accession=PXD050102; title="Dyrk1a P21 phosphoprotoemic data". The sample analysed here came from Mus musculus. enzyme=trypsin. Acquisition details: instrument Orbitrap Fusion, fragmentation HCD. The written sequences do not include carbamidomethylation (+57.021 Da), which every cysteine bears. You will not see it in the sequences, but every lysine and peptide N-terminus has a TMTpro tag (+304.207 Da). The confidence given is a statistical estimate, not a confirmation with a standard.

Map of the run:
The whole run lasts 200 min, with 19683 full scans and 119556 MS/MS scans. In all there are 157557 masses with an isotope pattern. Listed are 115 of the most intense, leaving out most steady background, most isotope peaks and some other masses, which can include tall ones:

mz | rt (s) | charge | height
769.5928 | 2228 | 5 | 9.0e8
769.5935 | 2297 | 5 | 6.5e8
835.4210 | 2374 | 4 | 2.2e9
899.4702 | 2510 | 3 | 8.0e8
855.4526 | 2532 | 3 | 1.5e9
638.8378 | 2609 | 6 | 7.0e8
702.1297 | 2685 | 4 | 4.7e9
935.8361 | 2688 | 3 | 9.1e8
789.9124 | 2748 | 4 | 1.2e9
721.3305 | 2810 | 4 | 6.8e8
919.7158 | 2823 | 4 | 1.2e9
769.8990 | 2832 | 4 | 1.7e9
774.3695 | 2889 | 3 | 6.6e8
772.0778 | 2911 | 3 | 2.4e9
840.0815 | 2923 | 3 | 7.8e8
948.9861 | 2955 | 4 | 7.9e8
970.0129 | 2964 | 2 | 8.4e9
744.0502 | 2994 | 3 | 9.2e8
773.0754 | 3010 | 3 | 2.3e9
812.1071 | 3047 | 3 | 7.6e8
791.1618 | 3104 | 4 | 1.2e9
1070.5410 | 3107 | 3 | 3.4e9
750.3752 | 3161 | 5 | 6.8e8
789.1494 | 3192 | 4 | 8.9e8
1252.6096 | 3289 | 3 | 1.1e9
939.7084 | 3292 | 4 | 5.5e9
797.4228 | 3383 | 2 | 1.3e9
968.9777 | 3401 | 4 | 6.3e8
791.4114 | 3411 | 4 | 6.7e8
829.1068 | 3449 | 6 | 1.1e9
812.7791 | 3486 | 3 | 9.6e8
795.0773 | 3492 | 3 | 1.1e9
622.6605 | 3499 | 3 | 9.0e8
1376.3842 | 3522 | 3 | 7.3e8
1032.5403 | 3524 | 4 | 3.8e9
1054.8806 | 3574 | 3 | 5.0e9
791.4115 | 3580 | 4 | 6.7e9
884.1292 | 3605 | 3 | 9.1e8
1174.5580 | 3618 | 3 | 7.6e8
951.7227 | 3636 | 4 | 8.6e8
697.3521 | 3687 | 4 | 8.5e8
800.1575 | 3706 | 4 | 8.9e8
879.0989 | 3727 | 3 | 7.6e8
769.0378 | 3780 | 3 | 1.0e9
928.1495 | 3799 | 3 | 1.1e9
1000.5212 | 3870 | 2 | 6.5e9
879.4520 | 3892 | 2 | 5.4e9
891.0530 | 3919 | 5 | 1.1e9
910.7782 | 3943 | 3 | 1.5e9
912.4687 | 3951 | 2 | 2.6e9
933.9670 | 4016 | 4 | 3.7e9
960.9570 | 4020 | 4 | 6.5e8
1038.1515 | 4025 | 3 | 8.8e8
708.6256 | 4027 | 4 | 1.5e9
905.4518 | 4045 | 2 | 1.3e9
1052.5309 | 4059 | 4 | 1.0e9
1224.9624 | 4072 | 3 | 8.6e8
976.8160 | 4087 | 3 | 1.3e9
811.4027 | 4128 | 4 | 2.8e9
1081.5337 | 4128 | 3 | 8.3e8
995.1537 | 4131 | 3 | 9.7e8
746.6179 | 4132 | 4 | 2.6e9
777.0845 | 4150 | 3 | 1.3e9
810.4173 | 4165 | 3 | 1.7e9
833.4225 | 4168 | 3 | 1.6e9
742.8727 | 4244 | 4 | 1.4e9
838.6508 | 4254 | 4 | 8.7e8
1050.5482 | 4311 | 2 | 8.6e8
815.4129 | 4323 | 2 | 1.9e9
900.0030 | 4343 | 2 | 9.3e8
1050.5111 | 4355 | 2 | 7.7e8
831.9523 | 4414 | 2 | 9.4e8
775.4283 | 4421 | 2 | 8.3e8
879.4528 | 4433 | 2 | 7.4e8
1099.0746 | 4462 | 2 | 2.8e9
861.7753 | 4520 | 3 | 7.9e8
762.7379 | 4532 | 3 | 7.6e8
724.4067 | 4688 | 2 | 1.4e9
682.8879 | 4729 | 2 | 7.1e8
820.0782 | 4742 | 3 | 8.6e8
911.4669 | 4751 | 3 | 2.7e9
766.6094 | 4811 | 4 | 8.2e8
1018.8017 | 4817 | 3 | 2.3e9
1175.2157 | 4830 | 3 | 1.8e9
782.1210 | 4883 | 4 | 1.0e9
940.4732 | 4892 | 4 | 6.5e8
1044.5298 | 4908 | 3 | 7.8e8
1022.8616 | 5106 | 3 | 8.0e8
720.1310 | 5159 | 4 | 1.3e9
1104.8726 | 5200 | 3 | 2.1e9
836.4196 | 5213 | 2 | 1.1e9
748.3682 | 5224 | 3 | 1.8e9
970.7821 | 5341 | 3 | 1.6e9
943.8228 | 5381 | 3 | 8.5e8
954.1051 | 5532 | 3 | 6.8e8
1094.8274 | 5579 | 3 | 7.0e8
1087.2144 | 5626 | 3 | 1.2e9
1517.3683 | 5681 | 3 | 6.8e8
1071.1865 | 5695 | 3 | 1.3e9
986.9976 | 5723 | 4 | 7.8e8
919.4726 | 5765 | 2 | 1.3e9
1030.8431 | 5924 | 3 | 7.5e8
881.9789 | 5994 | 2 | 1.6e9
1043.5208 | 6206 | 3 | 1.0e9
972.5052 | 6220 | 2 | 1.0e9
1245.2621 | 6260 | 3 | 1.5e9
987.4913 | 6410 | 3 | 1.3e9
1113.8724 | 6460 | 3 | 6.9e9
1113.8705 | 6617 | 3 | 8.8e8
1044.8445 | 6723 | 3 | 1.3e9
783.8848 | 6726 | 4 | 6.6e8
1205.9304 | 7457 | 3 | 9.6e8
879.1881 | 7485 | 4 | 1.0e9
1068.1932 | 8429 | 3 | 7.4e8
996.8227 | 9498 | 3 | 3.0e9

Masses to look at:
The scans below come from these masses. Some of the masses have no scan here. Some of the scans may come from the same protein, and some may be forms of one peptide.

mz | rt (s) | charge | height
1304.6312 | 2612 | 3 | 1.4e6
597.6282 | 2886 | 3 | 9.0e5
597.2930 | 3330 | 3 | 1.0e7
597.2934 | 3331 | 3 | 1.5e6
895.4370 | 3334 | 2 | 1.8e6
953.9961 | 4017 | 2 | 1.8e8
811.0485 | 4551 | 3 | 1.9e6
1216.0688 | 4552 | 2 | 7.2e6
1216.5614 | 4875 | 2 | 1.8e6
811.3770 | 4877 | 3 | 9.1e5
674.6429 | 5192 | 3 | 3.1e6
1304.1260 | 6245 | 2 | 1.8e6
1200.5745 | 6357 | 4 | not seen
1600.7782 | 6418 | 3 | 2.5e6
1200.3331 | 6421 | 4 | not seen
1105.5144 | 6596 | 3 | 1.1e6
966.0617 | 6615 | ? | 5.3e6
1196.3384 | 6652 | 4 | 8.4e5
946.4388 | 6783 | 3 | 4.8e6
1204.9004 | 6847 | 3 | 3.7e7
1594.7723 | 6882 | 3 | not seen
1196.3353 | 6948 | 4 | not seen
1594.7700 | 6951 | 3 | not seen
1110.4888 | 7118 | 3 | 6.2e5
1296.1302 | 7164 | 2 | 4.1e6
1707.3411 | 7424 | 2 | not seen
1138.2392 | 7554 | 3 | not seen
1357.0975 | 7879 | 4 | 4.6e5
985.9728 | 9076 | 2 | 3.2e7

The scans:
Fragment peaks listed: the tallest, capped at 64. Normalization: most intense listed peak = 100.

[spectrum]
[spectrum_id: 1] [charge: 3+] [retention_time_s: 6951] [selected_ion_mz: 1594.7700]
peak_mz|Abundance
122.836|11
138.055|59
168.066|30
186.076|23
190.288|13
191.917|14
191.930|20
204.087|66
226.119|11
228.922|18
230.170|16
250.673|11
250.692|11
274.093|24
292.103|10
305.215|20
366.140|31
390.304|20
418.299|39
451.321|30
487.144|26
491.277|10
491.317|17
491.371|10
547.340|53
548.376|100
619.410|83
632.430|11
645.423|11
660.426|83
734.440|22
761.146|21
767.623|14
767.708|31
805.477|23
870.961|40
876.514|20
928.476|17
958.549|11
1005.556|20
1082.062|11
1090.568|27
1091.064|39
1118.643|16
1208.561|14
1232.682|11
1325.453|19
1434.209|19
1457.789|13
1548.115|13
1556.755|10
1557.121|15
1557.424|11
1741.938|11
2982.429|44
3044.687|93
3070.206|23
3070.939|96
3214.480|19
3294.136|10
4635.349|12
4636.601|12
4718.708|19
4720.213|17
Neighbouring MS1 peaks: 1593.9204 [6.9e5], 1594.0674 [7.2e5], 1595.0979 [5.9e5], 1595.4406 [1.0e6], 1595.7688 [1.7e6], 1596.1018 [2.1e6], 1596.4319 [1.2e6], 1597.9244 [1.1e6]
ID: IELPNSTS[+79.9663]TEVEMTPSSEASEPVQNGNLSHNIEAADAPK
Est. probability: 0.35
Could also be: IELPNST[+79.9663]STEVEMTPSSEASEPVQNGNLSHNIEAADAPK (confidence 0.25); IELPNSTST[+79.9663]EVEMTPSSEASEPVQNGNLSHNIEAADAPK (confidence 0.10)
The doubt is over which residue is modified.
Protein: Isoform 2 of Sodium/potassium/calcium exchanger 2 (Slc24a2, Q8BUN9-2) (or a close relative), if the peptide is right
Fragment ions under the best match:
305.215 whole tag
390.304 a(1)
418.299 b(1)
451.321 y(1)
547.340 b(2)
548.376 y(2)
619.410 y(3)
632.430 a(3)
660.426 b(3)
734.440 y(4)
805.477 y(5)
870.961 y(14)++
876.514 y(6)
958.549 b(6)
1005.556 y(7)
1118.643 y(8)
1232.682 y(9)
1457.789 b(11)-H3PO4

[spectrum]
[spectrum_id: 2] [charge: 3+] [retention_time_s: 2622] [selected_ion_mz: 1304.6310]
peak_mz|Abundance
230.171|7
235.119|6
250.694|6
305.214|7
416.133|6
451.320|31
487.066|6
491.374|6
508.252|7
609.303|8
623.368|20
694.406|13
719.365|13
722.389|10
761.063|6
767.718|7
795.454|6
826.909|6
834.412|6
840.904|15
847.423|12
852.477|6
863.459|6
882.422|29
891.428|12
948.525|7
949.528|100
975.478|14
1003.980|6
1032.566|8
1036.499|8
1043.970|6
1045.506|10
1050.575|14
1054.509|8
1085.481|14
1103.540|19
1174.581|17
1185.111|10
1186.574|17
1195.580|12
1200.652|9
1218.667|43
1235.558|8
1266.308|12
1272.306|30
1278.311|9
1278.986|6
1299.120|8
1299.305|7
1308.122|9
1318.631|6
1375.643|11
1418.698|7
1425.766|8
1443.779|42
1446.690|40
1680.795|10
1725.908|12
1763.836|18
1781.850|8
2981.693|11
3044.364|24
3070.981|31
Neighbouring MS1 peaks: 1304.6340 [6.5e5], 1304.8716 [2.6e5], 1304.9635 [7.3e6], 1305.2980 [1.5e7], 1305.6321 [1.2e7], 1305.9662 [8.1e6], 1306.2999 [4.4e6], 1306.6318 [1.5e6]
ID: IRDYTPQPPASQEDQAENSTEHTQGDYPK as its M+1 isotope
Est. probability: 0.40
Could also be: IRDYTPQPPASQEDQ[+0.9840]AENSTEHTQGDYPK (confidence 0.10); IRDYTPQPPASQ[+0.9840]EDQAENSTEHTQGDYPK (confidence 0.05)
A deamidated peptide is hard to tell from a heavier isotope of the unmodified one.
Protein: Isoform 2 of Sodium/potassium/calcium exchanger 2 (Slc24a2, Q8BUN9-2) (or a close relative), if the peptide is right
Fragment ions under the best match:
451.320 y(1)
694.406 y(3)-NH3
722.389 b(10)++
840.904 y(12)++
852.477 b(4)
1032.566 b(6)-H2O
1050.575 b(6)
1425.766 b(10)-H2O
1443.779 b(10)
1680.795 y(12)

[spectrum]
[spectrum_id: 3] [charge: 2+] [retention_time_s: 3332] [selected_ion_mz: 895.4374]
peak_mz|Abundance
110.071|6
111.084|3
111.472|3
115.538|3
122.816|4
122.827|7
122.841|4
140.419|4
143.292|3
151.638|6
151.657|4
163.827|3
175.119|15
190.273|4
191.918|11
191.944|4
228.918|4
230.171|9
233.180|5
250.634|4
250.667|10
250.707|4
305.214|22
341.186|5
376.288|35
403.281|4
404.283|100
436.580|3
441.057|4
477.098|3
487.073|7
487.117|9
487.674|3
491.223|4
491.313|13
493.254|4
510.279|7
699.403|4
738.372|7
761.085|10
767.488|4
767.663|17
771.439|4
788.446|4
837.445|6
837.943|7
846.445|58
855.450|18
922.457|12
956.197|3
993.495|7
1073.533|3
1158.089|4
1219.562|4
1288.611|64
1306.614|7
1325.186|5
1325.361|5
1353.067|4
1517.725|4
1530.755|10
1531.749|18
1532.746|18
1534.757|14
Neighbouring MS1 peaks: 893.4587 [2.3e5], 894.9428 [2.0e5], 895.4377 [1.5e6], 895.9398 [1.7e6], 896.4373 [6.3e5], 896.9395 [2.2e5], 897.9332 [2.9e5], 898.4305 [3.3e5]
ID: VPS[+79.9663]EAPSPMPTHR
Est. probability: 0.98
Protein: Sodium-dependent neutral amino acid transporter SLC6A17 (Slc6a17, Q8BJI1)
Fragment ions:
110.071 imm. H
175.119 y(1)
305.214 whole tag
376.288 a(1)
404.283 b(1)
493.254 y(4)-NH3
510.279 y(4)
699.403 b(4)-H3PO4
738.372 y(6)
846.445 parent-H3PO4++
922.457 y(8)
993.495 y(9)
1288.611 y(12)-H3PO4

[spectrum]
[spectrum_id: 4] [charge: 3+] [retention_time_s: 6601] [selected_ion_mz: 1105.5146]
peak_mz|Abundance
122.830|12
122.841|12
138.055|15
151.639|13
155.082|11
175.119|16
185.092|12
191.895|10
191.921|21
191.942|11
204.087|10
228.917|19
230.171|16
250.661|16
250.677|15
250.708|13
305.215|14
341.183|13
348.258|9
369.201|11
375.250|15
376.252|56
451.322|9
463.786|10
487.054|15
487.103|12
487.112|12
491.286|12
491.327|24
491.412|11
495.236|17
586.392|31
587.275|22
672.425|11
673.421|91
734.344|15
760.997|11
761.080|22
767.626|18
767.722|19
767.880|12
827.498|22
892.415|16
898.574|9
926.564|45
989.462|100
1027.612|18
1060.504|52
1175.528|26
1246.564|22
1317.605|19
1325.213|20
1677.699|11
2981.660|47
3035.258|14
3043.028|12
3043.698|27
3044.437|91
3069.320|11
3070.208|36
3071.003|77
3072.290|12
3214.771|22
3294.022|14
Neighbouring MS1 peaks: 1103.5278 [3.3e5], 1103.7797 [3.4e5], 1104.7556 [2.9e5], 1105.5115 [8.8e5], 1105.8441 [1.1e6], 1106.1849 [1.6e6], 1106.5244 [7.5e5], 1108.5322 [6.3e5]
ID: APLSPGVTT[+79.9663]TLTDDEDAADAPGTFSMGHR
Est. probability: 0.40
Could also be: APLSPGVTTT[+79.9663]LTDDEDAADAPGTFSMGHR (confidence 0.35); APLSPGVTTTLT[+79.9663]DDEDAADAPGTFSMGHR (confidence 0.20)
The doubt is over which residue is modified.
Protein: Coiled-coil domain-containing protein 9B (Ccdc9b, A3KGF9)
Fragment ions under the best match:
155.082 PG internal
175.119 y(1)
185.092 SP internal
305.215 whole tag
341.183 SPGV internal
348.258 a(1)
369.201 y(3)
376.252 b(1)
495.236 y(9)++
586.392 b(3)
587.275 y(5)
673.421 b(4)
734.344 y(6)
827.498 b(6)
892.415 y(8)
898.574 a(7)
926.564 b(7)
989.462 y(9)
1027.612 b(8)
1060.504 y(10)
1175.528 y(11)
1246.564 y(12)
1317.605 y(13)

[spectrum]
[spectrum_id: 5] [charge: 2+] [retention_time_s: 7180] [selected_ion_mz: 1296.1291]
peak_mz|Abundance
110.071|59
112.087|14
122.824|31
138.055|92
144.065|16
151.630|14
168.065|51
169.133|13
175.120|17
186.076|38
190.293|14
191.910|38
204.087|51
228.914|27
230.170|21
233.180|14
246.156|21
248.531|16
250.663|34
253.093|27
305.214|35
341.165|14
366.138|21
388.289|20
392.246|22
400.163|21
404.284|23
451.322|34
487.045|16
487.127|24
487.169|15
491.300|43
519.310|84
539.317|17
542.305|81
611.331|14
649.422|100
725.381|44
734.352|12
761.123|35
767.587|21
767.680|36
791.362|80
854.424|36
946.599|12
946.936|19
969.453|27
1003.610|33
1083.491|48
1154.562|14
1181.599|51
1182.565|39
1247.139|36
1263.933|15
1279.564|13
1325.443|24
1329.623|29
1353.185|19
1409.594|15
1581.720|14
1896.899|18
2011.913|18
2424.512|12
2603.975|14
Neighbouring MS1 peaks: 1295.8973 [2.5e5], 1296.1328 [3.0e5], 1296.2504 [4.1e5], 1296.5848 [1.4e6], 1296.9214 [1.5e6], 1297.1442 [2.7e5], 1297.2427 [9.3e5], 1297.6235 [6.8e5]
ID: VDPS[+79.9663]LMEDSDDGPSLPTK
Est. probability: 0.75
Could also be: VDPSLMEDS[+79.9663]DDGPSLPTK (confidence 0.15)
The doubt is over which residue is modified.
Protein: Protein RER1 (Rer1, Q9CQU3)
Fragment ions under the best match:
305.214 whole tag
404.284 b(1)
451.322 y(1)
519.310 b(2)
649.422 y(3)
946.599 y(6)
1003.610 y(7)
1247.139 parent-H3PO4++

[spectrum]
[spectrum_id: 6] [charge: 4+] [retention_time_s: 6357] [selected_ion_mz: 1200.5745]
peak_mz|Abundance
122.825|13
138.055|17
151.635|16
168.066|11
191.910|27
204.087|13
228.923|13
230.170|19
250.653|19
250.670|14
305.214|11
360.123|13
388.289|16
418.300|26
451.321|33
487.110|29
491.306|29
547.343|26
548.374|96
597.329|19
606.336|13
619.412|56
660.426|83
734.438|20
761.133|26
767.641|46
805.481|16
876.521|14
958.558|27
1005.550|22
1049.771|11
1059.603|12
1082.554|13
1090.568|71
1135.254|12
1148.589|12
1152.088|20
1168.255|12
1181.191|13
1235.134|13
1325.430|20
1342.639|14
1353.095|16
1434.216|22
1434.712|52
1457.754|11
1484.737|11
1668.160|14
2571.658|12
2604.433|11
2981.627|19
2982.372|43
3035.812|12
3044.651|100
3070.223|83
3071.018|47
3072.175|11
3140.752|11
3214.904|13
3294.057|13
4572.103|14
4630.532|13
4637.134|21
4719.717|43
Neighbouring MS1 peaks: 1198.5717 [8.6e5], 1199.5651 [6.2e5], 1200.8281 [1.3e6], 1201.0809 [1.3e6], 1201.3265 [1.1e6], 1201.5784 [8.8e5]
ID: IELPNSTS[+79.9663]TEVEM[+15.9949]TPSSEASEPVQNGNLSHN[+0.9840]IEAADAPK
Est. probability: 0.65
Could also be: IELPNSTS[+79.9663]TEVEM[+15.9949]TPSSEASEPVQN[+0.9840]GNLSHNIEAADAPK (confidence 0.20)
Protein: Isoform 2 of Sodium/potassium/calcium exchanger 2 (Slc24a2, Q8BUN9-2) (or a close relative)
Fragment ions under the best match:
305.214 whole tag
418.300 b(1)
451.321 y(1)
547.343 b(2)
548.374 y(2)
619.412 y(3)
660.426 b(3)
734.438 y(4)
805.481 y(5)
876.521 y(6)
958.558 b(6)
1005.550 y(7)
1059.603 b(7)
1090.568 y(18)++
1434.216 y(25)++
1434.712 y(25)++ isotope
1457.754 y(11)
1484.737 y(26)++

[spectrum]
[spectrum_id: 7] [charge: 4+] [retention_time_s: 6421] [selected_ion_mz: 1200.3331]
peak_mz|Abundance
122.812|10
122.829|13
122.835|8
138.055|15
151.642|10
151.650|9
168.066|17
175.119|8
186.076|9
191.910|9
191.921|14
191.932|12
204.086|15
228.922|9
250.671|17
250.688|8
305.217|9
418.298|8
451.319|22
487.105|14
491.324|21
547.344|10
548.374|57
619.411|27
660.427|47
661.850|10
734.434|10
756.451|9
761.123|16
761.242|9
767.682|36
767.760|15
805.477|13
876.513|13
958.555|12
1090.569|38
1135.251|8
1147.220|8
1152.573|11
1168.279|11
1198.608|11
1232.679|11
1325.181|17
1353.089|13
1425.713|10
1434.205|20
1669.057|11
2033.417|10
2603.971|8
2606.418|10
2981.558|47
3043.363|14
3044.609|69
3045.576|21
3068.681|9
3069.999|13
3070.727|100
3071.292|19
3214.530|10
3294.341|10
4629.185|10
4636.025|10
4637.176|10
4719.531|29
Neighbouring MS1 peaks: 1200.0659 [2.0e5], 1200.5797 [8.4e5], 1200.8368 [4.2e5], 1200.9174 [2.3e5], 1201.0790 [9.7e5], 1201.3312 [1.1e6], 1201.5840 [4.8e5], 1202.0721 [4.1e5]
ID: IELPNSTSTEVEM[+15.9949]T[+79.9663]PSSEASEPVQNGNLSHNIEAADAPK
Est. probability: 0.20
Could also be: IELPNSTS[+79.9663]TEVEM[+15.9949]TPSSEASEPVQNGNLSHNIEAADAPK (confidence 0.15); IELPNST[+79.9663]STEVEM[+15.9949]TPSSEASEPVQNGNLSHNIEAADAPK (confidence 0.10); IELPNSTSTEVEM[+15.9949]TPSSEASEPVQNGNLS[+79.9663]HNIEAADAPK (confidence 0.10)
The doubt is over which residue is modified.
Protein: Isoform 2 of Sodium/potassium/calcium exchanger 2 (Slc24a2, Q8BUN9-2) (or a close relative), if the peptide is right
Fragment ions under the best match:
305.217 whole tag
418.298 b(1)
451.319 y(1)
547.344 b(2)
548.374 y(2)
619.411 y(3)
660.427 b(3)
734.434 y(4)
805.477 y(5)
876.513 y(6)
958.555 b(6)
1232.679 y(9)

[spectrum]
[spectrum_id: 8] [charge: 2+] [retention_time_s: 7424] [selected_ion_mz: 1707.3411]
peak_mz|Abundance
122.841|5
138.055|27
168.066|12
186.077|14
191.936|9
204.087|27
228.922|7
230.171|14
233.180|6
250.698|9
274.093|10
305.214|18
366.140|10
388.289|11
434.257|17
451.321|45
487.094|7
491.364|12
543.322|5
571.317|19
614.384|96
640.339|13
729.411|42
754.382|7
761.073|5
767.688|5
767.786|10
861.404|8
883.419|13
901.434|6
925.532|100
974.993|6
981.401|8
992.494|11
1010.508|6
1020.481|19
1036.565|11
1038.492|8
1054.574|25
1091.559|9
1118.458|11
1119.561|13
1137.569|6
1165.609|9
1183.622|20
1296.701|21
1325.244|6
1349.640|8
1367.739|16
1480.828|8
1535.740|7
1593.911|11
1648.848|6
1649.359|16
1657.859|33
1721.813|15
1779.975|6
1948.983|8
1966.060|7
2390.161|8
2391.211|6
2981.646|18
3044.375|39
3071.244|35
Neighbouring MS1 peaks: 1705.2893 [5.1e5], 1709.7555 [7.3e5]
ID: EHS[+79.9663]NEHVTESVADLLALEEPVDYK as its M+1 isotope
Est. probability: 0.95
Protein: Sodium-dependent neutral amino acid transporter SLC6A17 (Slc6a17, Q8BJI1)
Fragment ions:
305.214 whole tag
434.257 b(1)
451.321 y(1)
543.322 a(2)
571.317 b(2)
614.384 y(2)
640.339 b(3)-H3PO4
729.411 y(3)
754.382 b(4)-H3PO4
861.404 b(13)-H3PO4++
883.419 b(5)-H3PO4
925.532 y(5)
981.401 b(5)
1020.481 b(6)-H3PO4
1036.565 y(6)-H2O
1054.574 y(6)
1118.458 b(6)
1119.561 b(7)-H3PO4
1165.609 y(7)-H2O
1183.622 y(7)
1296.701 y(8)
1349.640 b(9)-H3PO4
1367.739 y(9)
1480.828 y(10)
1535.740 b(11)-H3PO4
1593.911 y(11)
1657.859 parent-H3PO4++
1721.813 b(13)-H3PO4
1779.975 y(13)
1966.060 y(15)

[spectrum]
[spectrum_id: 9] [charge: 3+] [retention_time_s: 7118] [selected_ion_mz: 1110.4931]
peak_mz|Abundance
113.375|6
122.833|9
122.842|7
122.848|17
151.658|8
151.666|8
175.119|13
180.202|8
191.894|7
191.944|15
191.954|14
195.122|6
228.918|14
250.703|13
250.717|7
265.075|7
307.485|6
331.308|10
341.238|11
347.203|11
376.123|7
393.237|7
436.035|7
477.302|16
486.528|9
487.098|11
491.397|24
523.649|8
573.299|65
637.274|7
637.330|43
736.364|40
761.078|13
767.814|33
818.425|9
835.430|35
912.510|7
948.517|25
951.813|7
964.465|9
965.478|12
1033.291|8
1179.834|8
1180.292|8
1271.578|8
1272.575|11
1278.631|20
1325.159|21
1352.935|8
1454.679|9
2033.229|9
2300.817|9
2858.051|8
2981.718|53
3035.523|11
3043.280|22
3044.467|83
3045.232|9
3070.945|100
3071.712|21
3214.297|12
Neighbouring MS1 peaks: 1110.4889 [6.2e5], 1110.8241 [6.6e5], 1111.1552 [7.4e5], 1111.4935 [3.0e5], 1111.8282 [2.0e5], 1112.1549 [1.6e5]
ID: TACPTITNDPDCQS[+79.9663]LCFEVYPETAR
Est. probability: 0.85
Could also be: TACPTIT[+79.9663]NDPDCQSLCFEVYPETAR (confidence 0.05)
The doubt is over which residue is modified.
Protein: Isoform 2 of Sodium/potassium/calcium exchanger 2 (Slc24a2, Q8BUN9-2) (or a close relative)
Fragment ions under the best match:
175.119 y(1)
347.203 y(3)
477.302 b(2)
573.299 y(5)
637.330 b(3)
736.364 y(6)
767.814 y(12)-NH3++
835.430 b(5)
948.517 b(6)
964.465 y(8)
1271.578 y(10)
1272.575 y(10) isotope
1278.631 b(9)

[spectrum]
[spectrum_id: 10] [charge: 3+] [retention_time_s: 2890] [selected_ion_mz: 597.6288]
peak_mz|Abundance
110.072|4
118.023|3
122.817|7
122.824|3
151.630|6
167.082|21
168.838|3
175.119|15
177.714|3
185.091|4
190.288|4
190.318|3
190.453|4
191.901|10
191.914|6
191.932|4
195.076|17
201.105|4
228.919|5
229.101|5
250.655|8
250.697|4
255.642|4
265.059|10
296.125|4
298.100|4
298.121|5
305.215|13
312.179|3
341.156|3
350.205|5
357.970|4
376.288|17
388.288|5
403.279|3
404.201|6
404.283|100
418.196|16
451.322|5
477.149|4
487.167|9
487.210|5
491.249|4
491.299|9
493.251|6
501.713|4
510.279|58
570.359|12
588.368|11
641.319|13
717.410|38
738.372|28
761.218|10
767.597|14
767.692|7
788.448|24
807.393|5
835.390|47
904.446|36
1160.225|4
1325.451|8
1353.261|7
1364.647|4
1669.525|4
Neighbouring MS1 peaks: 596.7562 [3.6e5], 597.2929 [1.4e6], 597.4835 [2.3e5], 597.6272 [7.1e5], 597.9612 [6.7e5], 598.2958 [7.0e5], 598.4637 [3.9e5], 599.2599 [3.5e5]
ID: VPSEAPS[+79.9663]PMPTHR as its M+1 isotope
Est. probability: 0.99
Protein: Sodium-dependent neutral amino acid transporter SLC6A17 (Slc6a17, Q8BJI1)
Fragment ions:
110.072 imm. H
167.082 PS-H2O internal
175.119 y(1)
185.091 PS internal
201.105 PM-CO internal
229.101 PM internal
255.642 y(4)++
265.059 PS[+79.9663] internal
305.215 whole tag
312.179 y(2)
376.288 a(1)
404.201 y(7)-H3PO4++
404.283 b(1)
493.251 y(4)-NH3
501.713 y(8)++
510.279 y(4)
570.359 b(3)-H2O
588.368 b(3)
641.319 y(5)
717.410 b(4)
738.372 y(6)
788.448 b(5)
807.393 y(7)-H3PO4
904.446 y(8)-H3PO4

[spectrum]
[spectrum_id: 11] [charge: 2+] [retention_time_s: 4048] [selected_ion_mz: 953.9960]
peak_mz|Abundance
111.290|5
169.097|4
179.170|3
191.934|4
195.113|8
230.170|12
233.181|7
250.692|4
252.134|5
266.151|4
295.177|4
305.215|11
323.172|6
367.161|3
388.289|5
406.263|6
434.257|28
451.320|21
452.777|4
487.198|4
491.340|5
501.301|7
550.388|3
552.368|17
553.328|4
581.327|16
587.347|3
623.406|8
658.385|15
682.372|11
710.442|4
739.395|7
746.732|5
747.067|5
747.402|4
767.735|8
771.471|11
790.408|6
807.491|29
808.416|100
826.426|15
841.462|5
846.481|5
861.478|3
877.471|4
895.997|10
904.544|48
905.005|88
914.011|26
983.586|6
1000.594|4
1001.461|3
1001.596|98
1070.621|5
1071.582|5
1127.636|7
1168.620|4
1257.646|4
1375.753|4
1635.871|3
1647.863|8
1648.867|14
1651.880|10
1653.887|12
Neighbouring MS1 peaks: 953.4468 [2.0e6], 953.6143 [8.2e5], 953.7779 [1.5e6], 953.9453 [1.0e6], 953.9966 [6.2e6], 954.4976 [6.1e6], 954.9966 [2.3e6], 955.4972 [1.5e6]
ID: EFTGS[+79.9663]PPPSATK
Est. probability: 0.99
Protein: TBC1 domain family member 5 (Tbc1d5, Q80XQ2)
Fragment ions:
195.113 PP internal
305.215 whole tag
406.263 a(1)
434.257 b(1)
451.320 y(1)
452.777 y(6)++
501.301 y(7)++
552.368 y(2)
553.328 a(2)
581.327 b(2)
623.406 y(3)
682.372 b(3)
710.442 y(4)
739.395 b(4)
807.491 y(5)
808.416 b(5)-H3PO4
904.544 y(6)
905.005 parent-H3PO4++
983.586 y(7)-H2O
1001.596 y(7)
1070.621 y(8)-H3PO4
1127.636 y(9)-H3PO4
1257.646 b(10)-H3PO4
1375.753 y(11)-H3PO4

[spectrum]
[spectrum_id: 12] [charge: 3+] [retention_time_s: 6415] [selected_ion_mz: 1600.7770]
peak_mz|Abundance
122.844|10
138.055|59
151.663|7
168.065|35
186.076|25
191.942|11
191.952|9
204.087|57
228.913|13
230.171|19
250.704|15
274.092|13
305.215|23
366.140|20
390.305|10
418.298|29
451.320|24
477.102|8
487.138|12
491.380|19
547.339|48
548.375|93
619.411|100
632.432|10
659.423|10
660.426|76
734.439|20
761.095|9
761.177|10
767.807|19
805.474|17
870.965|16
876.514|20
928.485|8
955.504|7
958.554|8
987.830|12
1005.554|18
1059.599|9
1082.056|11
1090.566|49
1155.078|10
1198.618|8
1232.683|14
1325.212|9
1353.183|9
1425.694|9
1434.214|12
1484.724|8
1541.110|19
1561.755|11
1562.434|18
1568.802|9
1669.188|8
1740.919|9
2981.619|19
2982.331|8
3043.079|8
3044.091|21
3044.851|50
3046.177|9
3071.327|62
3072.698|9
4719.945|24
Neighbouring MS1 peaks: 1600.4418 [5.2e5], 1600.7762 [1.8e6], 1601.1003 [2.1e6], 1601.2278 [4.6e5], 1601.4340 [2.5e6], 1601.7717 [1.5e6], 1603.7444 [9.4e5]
ID: IELPNSTS[+79.9663]TEVEM[+15.9949]TPSSEASEPVQN[+0.9840]GNLSHNIEAADAPK as its M+1 isotope
Est. probability: 0.90
Protein: Isoform 2 of Sodium/potassium/calcium exchanger 2 (Slc24a2, Q8BUN9-2) (or a close relative)
Fragment ions:
305.215 whole tag
390.305 a(1)
418.298 b(1)
451.320 y(1)
547.339 b(2)
548.375 y(2)
619.411 y(3)
632.432 a(3)
660.426 b(3)
734.439 y(4)
805.474 y(5)
870.965 y(14)++
876.514 y(6)
928.485 y(15)++
958.554 b(6)
1005.554 y(7)
1059.599 b(7)
1082.056 y(18)-NH3++
1090.566 y(18)++
1155.078 y(19)++
1198.618 y(20)++
1232.683 y(9)
1425.694 y(25)-NH3++
1434.214 y(25)++
1484.724 y(26)++
1740.919 y(14)

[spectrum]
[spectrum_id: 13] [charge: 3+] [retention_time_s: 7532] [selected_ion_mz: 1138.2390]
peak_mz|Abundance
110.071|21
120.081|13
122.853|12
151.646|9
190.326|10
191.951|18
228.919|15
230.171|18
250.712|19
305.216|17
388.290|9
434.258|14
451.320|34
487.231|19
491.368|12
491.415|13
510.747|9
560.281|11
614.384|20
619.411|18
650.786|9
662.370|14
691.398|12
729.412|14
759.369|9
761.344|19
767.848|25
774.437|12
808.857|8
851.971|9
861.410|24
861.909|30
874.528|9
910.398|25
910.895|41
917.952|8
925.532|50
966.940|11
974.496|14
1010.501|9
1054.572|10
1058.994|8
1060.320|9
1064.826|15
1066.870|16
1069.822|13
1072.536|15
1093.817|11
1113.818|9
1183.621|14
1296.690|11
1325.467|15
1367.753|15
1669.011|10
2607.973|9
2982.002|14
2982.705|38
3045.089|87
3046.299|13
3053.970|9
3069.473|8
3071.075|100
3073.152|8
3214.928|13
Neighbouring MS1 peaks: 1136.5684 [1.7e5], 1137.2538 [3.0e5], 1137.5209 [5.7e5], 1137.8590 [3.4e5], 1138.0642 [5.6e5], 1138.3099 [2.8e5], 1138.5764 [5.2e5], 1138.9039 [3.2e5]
ID: EHS[+79.9663]NEHVTESVADLLALEEPVDYK
Est. probability: 0.99
Protein: Sodium-dependent neutral amino acid transporter SLC6A17 (Slc6a17, Q8BJI1)
Fragment ions:
110.071 imm. H
305.216 whole tag
434.258 b(1)
451.320 y(1)
510.747 b(6)-H3PO4++
560.281 b(7)-H3PO4++
614.384 y(2)
650.786 b(8)-H2O++
729.412 y(3)
808.857 b(11)-NH3++
861.410 b(13)-H3PO4++
861.909 b(13)-H3PO4++ isotope
910.398 b(13)++
910.895 b(13)++ isotope
917.952 b(14)-H3PO4++
925.532 y(5)
966.940 b(14)++
974.496 b(15)-H3PO4++
1054.572 y(6)
1058.994 b(16)++
1183.621 y(7)
1296.690 y(8)
1367.753 y(9)

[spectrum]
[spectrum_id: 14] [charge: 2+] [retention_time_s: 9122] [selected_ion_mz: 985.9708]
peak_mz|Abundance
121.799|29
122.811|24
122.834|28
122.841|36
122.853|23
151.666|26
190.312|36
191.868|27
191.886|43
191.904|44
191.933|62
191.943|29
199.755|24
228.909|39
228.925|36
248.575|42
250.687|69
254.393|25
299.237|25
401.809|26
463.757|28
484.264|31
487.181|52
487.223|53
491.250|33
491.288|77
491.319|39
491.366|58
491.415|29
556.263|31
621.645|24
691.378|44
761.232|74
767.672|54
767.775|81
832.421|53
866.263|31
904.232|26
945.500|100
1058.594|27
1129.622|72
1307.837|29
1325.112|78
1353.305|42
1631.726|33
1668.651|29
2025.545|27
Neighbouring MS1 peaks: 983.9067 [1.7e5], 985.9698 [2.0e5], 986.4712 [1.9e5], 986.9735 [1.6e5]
ID: YGSGYLLAST[+79.9663]PESEL
Est. probability: 0.70
Could also be: YGSGYLLASTPES[+79.9663]EL (confidence 0.15); YGSGYLLAS[+79.9663]TPESEL (confidence 0.05)
The doubt is over which residue is modified.
Protein: Sodium-dependent neutral amino acid transporter SLC6A17 (Slc6a17, Q8BJI1)
Fragment ions under the best match:
556.263 y(5)-H2O
832.421 b(5)
945.500 b(6)
1058.594 b(7)
1129.622 b(8)

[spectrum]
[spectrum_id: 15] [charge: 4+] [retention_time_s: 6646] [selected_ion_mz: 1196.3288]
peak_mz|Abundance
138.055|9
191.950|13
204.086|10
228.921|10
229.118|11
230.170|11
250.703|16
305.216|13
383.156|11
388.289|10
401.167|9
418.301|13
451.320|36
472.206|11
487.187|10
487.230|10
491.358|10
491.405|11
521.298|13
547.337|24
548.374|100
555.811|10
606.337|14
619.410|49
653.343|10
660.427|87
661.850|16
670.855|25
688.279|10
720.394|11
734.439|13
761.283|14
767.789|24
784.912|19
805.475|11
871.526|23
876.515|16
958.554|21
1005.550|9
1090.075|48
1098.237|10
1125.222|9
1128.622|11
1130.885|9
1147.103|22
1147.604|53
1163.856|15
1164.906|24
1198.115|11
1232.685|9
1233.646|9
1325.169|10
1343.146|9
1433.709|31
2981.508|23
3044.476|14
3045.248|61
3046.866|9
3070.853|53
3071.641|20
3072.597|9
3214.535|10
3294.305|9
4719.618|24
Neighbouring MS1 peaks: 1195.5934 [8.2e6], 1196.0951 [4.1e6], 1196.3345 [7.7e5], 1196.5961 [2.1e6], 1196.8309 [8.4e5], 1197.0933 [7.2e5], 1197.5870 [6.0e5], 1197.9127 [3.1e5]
ID: IELPNST[+79.9663]STEVEMTPSSEASEPVQNGNLSHNIEAADAPK
Est. probability: 0.65
Could also be: IELPNSTS[+79.9663]TEVEMTPSSEASEPVQNGNLSHNIEAADAPK (confidence 0.10); IELPNSTSTEVEMT[+79.9663]PSSEASEPVQNGNLSHNIEAADAPK (confidence 0.05)
The doubt is over which residue is modified.
Protein: Isoform 2 of Sodium/potassium/calcium exchanger 2 (Slc24a2, Q8BUN9-2) (or a close relative), if the peptide is right
Fragment ions under the best match:
229.118 EV internal
305.216 whole tag
401.167 PSSE internal
418.301 b(1)
451.320 y(1)
472.206 PSSEA internal
547.337 b(2)
548.374 y(2)
619.410 y(3)
660.427 b(3)
734.439 y(4)
805.475 y(5)
871.526 b(5)
876.515 y(6)
958.554 b(6)
1005.550 y(7)
1090.075 y(18)++
1128.622 b(8)-H3PO4
1198.115 y(20)++
1232.685 y(9)
1233.646 y(21)++
1433.709 y(25)++

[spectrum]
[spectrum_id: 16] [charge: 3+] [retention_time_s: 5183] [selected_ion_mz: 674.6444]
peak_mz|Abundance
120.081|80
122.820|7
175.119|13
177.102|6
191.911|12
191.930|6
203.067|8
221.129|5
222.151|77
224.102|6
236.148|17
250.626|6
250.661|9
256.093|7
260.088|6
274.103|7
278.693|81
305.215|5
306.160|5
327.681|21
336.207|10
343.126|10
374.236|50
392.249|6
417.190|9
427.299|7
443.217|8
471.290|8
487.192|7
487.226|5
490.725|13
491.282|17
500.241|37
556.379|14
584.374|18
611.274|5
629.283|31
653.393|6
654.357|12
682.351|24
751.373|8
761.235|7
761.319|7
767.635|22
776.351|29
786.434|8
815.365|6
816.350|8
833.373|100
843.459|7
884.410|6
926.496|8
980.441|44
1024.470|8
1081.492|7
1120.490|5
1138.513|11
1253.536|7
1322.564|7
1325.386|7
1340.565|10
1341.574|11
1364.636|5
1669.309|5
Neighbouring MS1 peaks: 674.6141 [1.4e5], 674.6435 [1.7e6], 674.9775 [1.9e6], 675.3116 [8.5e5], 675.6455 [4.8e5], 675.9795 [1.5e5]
ID: S[+79.9663]PISN[+0.9840]GTFGFEGHMR
Est. probability: 0.90
Protein: Sodium-dependent phosphate transporter 2 (Slc20a2, Q80UP8)
Fragment ions:
120.081 imm. F
175.119 y(1)
203.067 SN[+0.9840] internal
250.626 y(4)++
256.093 N[+0.9840]GT-H2O internal
260.088 SN[+0.9840]G internal
274.103 N[+0.9840]GT internal
305.215 whole tag
306.160 y(2)
417.190 y(7)++
443.217 y(3)
471.290 b(2)-H3PO4
490.725 y(8)++
500.241 y(4)
584.374 b(3)-H3PO4
611.274 y(5)-H2O
629.283 y(5)
654.357 a(3)
682.351 b(3)
751.373 b(4)-H2O
776.351 y(6)
786.434 b(5)-H3PO4
815.365 y(7)-H2O
816.350 y(7)-NH3
833.373 y(7)
843.459 b(6)-H3PO4
884.410 b(5)
980.441 y(8)
1024.470 b(7)-H2O
1081.492 y(9)
1138.513 y(10)
1253.536 y(11)
1322.564 y(12)-H2O
1340.565 y(12)
1341.574 y(12) isotope

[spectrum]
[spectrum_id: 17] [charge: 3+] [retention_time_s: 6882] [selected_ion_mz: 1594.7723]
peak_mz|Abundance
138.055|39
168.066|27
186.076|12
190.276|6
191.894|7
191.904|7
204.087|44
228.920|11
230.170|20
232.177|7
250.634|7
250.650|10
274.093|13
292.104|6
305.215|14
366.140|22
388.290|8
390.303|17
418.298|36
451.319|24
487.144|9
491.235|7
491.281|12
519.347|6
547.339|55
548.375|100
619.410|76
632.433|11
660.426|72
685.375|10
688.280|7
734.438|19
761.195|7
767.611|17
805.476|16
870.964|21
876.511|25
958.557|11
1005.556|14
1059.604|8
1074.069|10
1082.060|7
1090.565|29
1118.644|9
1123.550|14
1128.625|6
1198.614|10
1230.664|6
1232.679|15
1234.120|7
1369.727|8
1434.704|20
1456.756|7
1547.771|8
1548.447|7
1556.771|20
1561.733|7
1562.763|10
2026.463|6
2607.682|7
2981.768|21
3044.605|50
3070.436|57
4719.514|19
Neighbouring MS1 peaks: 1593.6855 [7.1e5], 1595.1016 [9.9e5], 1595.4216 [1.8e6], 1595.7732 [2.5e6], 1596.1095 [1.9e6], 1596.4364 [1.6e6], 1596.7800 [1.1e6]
ID: IELPNSTSTEVEMT[+79.9663]PSSEASEPVQNGNLSHNIEAADAPK
Est. probability: 0.25
Could also be: IELPNSTS[+79.9663]TEVEMTPSSEASEPVQNGNLSHNIEAADAPK (confidence 0.20); IELPNSTSTEVEMTPSSEAS[+79.9663]EPVQNGNLSHNIEAADAPK (confidence 0.10); IELPNSTSTEVEMTPS[+79.9663]SEASEPVQNGNLSHNIEAADAPK (confidence 0.10)
The doubt is over which residue is modified.
Protein: Isoform 2 of Sodium/potassium/calcium exchanger 2 (Slc24a2, Q8BUN9-2) (or a close relative), if the peptide is right
Fragment ions under the best match:
305.215 whole tag
390.303 a(1)
418.298 b(1)
451.319 y(1)
519.347 a(2)
547.339 b(2)
548.375 y(2)
619.410 y(3)
632.433 a(3)
660.426 b(3)
685.375 y(10)++
734.438 y(4)
805.476 y(5)
870.964 y(14)++
876.511 y(6)
958.557 b(6)
1005.556 y(7)
1059.604 b(7)
1118.644 y(8)
1128.625 b(8)-H2O
1230.664 b(9)-NH3
1232.679 y(9)
1369.727 y(10)
1456.756 y(11)

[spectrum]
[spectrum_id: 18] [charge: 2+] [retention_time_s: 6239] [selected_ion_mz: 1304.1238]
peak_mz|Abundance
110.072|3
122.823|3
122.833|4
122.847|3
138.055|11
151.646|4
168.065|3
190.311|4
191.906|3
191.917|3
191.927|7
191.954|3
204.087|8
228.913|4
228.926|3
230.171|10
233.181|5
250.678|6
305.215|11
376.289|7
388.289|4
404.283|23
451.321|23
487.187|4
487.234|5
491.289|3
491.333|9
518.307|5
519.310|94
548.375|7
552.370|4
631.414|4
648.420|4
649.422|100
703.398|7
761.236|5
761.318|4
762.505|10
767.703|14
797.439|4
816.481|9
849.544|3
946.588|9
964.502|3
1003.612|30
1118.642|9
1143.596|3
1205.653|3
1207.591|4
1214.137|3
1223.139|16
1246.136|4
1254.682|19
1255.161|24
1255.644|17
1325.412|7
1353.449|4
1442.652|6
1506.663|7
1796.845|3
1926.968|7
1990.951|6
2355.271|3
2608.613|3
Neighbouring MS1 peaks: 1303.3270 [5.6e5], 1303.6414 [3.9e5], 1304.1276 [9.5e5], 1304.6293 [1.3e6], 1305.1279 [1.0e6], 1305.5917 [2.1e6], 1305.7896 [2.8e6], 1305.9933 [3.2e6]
ID: VDPSLM[+15.9949]EDS[+79.9663]DDGPSLPTK
Est. probability: 0.99
Protein: Protein RER1 (Rer1, Q9CQU3)
Fragment ions:
305.215 whole tag
376.289 a(1)
404.283 b(1)
451.321 y(1)
519.310 b(2)
552.370 y(2)
631.414 y(3)-H2O
649.422 y(3)
703.398 b(4)
762.505 y(4)
816.481 b(5)
849.544 y(5)
946.588 y(6)
1003.612 y(7)
1118.642 y(8)
1143.596 b(8)-CH4SO
1207.591 b(8)
1506.663 b(11)-H3PO4
1990.951 y(16)-H3PO4

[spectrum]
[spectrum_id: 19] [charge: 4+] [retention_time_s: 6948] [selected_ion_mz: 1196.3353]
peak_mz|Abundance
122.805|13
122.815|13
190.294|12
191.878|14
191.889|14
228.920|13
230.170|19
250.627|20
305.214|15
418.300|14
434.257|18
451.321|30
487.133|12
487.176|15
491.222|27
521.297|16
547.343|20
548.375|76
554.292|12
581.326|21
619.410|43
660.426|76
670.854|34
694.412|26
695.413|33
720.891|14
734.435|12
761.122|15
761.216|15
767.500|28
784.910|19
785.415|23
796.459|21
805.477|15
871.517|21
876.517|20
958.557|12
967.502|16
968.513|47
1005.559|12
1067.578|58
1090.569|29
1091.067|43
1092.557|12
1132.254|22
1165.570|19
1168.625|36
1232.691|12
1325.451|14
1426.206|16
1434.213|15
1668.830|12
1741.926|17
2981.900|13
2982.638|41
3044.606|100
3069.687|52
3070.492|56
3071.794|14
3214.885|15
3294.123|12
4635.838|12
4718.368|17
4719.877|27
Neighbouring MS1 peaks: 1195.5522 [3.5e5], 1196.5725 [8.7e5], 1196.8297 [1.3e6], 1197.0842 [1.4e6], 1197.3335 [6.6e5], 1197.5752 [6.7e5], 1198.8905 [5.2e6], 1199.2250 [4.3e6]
ID: IELPNST[+79.9663]STEVEMTPSSEASEPVQNGNLSHNIEAADAPK
Est. probability: 0.35
Could also be: IELPNSTS[+79.9663]TEVEMTPSSEASEPVQNGNLSHNIEAADAPK (confidence 0.10); IELPNSTSTEVEMT[+79.9663]PSSEASEPVQNGNLSHNIEAADAPK (confidence 0.10); IELPNSTSTEVEMTPSSEASEPVQNGNLS[+79.9663]HNIEAADAPK (confidence 0.05)
The doubt is over which residue is modified.
Protein: Isoform 2 of Sodium/potassium/calcium exchanger 2 (Slc24a2, Q8BUN9-2) (or a close relative), if the peptide is right
Fragment ions under the best match:
305.214 whole tag
418.300 b(1)
451.321 y(1)
547.343 b(2)
548.375 y(2)
619.410 y(3)
660.426 b(3)
734.435 y(4)
805.477 y(5)
871.517 b(5)
876.517 y(6)
958.557 b(6)
1005.559 y(7)
1232.691 y(9)

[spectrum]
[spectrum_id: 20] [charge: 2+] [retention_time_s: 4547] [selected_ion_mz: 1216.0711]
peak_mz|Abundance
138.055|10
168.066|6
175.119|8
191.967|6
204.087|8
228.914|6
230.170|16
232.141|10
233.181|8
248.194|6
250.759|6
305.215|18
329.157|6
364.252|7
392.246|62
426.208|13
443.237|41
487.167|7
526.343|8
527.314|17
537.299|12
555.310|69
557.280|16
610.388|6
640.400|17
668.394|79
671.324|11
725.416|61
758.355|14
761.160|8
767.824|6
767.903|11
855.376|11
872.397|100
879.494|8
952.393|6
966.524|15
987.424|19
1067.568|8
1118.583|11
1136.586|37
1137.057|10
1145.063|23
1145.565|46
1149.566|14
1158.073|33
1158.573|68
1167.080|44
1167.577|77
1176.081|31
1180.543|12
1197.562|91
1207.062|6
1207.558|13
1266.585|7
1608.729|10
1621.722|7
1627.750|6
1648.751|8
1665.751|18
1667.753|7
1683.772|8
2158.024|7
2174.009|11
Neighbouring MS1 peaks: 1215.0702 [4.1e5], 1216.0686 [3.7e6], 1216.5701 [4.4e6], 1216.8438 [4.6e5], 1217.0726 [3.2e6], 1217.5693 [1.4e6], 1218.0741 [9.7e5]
ID: SYLGPGSTS[+79.9663]PLDNSNNPNGR
Est. probability: 0.99
Protein: Sodium-dependent neutral amino acid transporter SLC6A17 (Slc6a17, Q8BJI1)
Fragment ions:
175.119 y(1)
232.141 y(2)
305.215 whole tag
329.157 y(3)-NH3
364.252 a(1)
392.246 b(1)
426.208 y(4)-NH3
443.237 y(4)
527.314 a(2)
537.299 b(2)-H2O
555.310 b(2)
557.280 y(5)
640.400 a(3)
668.394 b(3)
671.324 y(6)
725.416 b(4)
758.355 y(7)
767.824 y(14)-H2O++
855.376 y(8)-NH3
872.397 y(8)
879.494 b(6)
966.524 b(7)
987.424 y(9)
1067.568 b(8)
1136.586 b(9)-H3PO4
1167.080 parent-H3PO4++
1167.577 parent-H3PO4++ isotope
1180.543 y(11)-NH3
1197.562 y(11)
1207.062 parent-H2O++
1207.558 parent-NH3++
1266.585 y(12)-H3PO4
1608.729 y(16)-H3PO4
1665.751 y(17)-H3PO4

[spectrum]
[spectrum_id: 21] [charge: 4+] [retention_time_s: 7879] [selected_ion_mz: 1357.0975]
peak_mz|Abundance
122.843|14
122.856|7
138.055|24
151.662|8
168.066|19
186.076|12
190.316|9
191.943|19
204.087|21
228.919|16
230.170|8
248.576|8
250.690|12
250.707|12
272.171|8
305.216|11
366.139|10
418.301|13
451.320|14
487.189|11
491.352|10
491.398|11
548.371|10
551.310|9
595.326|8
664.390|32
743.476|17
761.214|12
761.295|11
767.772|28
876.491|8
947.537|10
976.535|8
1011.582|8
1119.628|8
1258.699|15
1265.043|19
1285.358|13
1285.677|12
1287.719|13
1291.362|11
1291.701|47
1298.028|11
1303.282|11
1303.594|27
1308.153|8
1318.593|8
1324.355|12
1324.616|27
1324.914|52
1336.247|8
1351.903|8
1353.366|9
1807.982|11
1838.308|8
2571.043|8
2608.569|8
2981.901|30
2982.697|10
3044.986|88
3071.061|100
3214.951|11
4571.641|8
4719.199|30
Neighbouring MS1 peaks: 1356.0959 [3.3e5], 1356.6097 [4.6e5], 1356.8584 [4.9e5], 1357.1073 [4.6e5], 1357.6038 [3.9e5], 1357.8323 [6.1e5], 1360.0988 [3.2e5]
ID: none found

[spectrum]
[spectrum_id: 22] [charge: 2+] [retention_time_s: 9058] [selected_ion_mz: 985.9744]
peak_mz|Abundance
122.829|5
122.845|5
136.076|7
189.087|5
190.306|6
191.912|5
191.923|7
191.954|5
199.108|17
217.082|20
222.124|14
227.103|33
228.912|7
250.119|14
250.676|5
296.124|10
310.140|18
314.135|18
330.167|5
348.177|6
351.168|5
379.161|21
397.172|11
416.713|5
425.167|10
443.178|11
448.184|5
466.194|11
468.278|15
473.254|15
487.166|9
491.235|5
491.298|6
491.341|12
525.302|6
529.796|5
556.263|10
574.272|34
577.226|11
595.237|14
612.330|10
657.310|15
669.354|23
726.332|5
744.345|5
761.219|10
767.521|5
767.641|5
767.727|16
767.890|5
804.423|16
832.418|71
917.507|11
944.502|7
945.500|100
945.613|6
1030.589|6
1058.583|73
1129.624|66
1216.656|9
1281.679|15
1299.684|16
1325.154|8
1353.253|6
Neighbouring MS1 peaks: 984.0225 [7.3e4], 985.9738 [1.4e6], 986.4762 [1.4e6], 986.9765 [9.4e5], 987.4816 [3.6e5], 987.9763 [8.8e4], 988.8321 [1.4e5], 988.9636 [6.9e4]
ID: YGSGYLLAST[+79.9663]PESEL
Est. probability: 0.99
Protein: Sodium-dependent neutral amino acid transporter SLC6A17 (Slc6a17, Q8BJI1)
Fragment ions:
136.076 imm. Y
189.087 ES-CO internal
199.108 PE-CO internal
217.082 ES internal
227.103 PE internal
296.124 PES-H2O internal
314.135 PES internal
330.167 y(3)-H2O
348.177 y(3)
443.178 PESE internal
468.278 b(1)
525.302 b(2)
556.263 y(5)-H2O
574.272 y(5)
612.330 b(3)
657.310 y(6)-H3PO4
669.354 b(4)
744.345 y(7)-H3PO4
804.423 a(5)
832.418 b(5)
917.507 a(6)
945.500 b(6)
1030.589 a(7)
1058.583 b(7)
1129.624 b(8)
1216.656 b(9)
1299.684 b(10)-H3PO4

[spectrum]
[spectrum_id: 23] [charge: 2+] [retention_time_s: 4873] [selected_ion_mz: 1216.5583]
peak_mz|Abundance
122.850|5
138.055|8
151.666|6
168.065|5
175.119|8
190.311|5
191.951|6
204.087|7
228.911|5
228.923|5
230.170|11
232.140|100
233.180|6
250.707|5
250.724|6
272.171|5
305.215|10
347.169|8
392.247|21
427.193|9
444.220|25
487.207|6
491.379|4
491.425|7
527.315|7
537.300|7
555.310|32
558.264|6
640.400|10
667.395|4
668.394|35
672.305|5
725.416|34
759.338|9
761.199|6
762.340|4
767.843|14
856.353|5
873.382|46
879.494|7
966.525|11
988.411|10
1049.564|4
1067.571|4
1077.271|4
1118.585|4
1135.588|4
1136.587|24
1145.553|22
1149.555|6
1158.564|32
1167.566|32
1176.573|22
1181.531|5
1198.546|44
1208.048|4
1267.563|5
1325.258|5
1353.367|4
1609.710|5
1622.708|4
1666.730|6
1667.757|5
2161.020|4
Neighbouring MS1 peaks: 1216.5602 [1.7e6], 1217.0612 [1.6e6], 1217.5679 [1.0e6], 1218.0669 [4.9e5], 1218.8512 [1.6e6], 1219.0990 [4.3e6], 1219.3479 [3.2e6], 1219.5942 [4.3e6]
Compared with scan 20, the neutral mass is about 0.97 Da heavier. The peaks in common include scan 20's b(2), b(3), b(4), b(6), b(7), b(8), y(1) and y(2). Moved by the same mass: scan 20's y(4) to 444.220, y(5) to 558.264, y(6) to 672.305, y(7) to 759.338, y(8) to 873.382.
ID: SYLGPGSTS[+79.9663]PLDNSNNPN[+0.9840]GR
Est. probability: 0.90
Protein: Sodium-dependent neutral amino acid transporter SLC6A17 (Slc6a17, Q8BJI1)
Fragment ions:
175.119 y(1)
232.140 y(2)
305.215 whole tag
347.169 y(3)
392.247 b(1)
427.193 y(4)-NH3
444.220 y(4)
527.315 a(2)
537.300 b(2)-H2O
555.310 b(2)
558.264 y(5)
640.400 a(3)
668.394 b(3)
672.305 y(6)
725.416 b(4)
759.338 y(7)
856.353 y(8)-NH3
873.382 y(8)
879.494 b(6)
966.525 b(7)
988.411 y(9)
1049.564 b(8)-H2O
1067.571 b(8)
1136.587 b(9)-H3PO4
1167.566 parent-H3PO4++
1198.546 y(11)
1208.048 parent-NH3++
1267.563 y(12)-H3PO4
1609.710 y(16)-H3PO4
1666.730 y(17)-H3PO4

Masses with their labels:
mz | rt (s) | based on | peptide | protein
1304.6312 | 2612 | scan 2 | IRDYTPQPPASQEDQAENSTEHTQGDYPK as its M+1 isotope (only a guess) | Slc24a2 (or a close relative), if the peptide is right
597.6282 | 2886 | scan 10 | VPSEAPS[+79.9663]PMPTHR as its M+1 isotope | Slc6a17
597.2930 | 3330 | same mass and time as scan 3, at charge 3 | VPS[+79.9663]EAPSPMPTHR | Slc6a17
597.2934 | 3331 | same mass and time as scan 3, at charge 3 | VPS[+79.9663]EAPSPMPTHR | Slc6a17
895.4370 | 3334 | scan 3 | VPS[+79.9663]EAPSPMPTHR | Slc6a17
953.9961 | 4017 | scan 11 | EFTGS[+79.9663]PPPSATK | Tbc1d5
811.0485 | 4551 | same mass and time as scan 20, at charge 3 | SYLGPGSTS[+79.9663]PLDNSNNPNGR | Slc6a17
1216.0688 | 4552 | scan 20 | SYLGPGSTS[+79.9663]PLDNSNNPNGR | Slc6a17
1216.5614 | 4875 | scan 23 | SYLGPGSTS[+79.9663]PLDNSNNPN[+0.9840]GR | Slc6a17
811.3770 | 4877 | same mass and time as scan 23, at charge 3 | SYLGPGSTS[+79.9663]PLDNSNNPN[+0.9840]GR | Slc6a17
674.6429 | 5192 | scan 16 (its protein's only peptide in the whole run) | S[+79.9663]PISN[+0.9840]GTFGFEGHMR | Slc20a2 (rests on one peptide)
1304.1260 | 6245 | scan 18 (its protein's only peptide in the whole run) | VDPSLM[+15.9949]EDS[+79.9663]DDGPSLPTK | Rer1 (rests on one peptide)
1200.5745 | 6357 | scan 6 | IELPNSTS[+79.9663]TEVEM[+15.9949]TPSSEASEPVQNGNLSHN[+0.9840]IEAADAPK (uncertain) | Slc24a2 (or a close relative)
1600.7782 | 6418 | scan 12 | IELPNSTS[+79.9663]TEVEM[+15.9949]TPSSEASEPVQN[+0.9840]GNLSHNIEAADAPK as its M+1 isotope | Slc24a2 (or a close relative)
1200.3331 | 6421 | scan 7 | IELPNSTSTEVEM[+15.9949]T[+79.9663]PSSEASEPVQNGNLSHNIEAADAPK (only a guess) | Slc24a2 (or a close relative), if the peptide is right
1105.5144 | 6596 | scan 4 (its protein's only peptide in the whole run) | APLSPGVTT[+79.9663]TLTDDEDAADAPGTFSMGHR (site uncertain) | Ccdc9b (rests on one peptide)
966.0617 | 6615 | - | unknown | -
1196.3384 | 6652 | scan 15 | IELPNST[+79.9663]STEVEMTPSSEASEPVQNGNLSHNIEAADAPK (uncertain) | Slc24a2 (or a close relative), if the peptide is right
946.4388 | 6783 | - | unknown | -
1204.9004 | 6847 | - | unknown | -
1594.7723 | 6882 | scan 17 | IELPNSTSTEVEMT[+79.9663]PSSEASEPVQNGNLSHNIEAADAPK (only a guess) | Slc24a2 (or a close relative), if the peptide is right
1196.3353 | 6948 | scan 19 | IELPNST[+79.9663]STEVEMTPSSEASEPVQNGNLSHNIEAADAPK (only a guess) | Slc24a2 (or a close relative), if the peptide is right
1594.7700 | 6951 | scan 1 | IELPNSTS[+79.9663]TEVEMTPSSEASEPVQNGNLSHNIEAADAPK (only a guess) | Slc24a2 (or a close relative), if the peptide is right
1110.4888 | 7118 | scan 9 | TACPTITNDPDCQS[+79.9663]LCFEVYPETAR (site uncertain) | Slc24a2 (or a close relative)
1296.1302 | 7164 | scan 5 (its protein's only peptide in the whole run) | VDPS[+79.9663]LMEDSDDGPSLPTK (site uncertain) | Rer1 (rests on one peptide)
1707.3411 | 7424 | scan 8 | EHS[+79.9663]NEHVTESVADLLALEEPVDYK as its M+1 isotope | Slc6a17
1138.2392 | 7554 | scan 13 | EHS[+79.9663]NEHVTESVADLLALEEPVDYK | Slc6a17
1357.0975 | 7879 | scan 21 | unknown | -
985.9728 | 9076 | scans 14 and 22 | YGSGYLLAST[+79.9663]PESEL | Slc6a17

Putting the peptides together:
- Scans 3, 8, 10, 13, 14, 20, 22 and 23: 4 peptides of Sodium-dependent neutral amino acid transporter SLC6A17 (Slc6a17, Q8BJI1). These scans cover residues 11-34 and 680-727 of its 727 residues.
- Scans 6, 9 and 12: 2 peptides of Isoform 2 of Sodium/potassium/calcium exchanger 2 (Slc24a2, Q8BUN9-2). These scans cover residues 325-349 and 458-496 of its 711 residues. Each could also come from a close relative. Scans 1, 2, 7, 15, 17 and 19 may belong here too.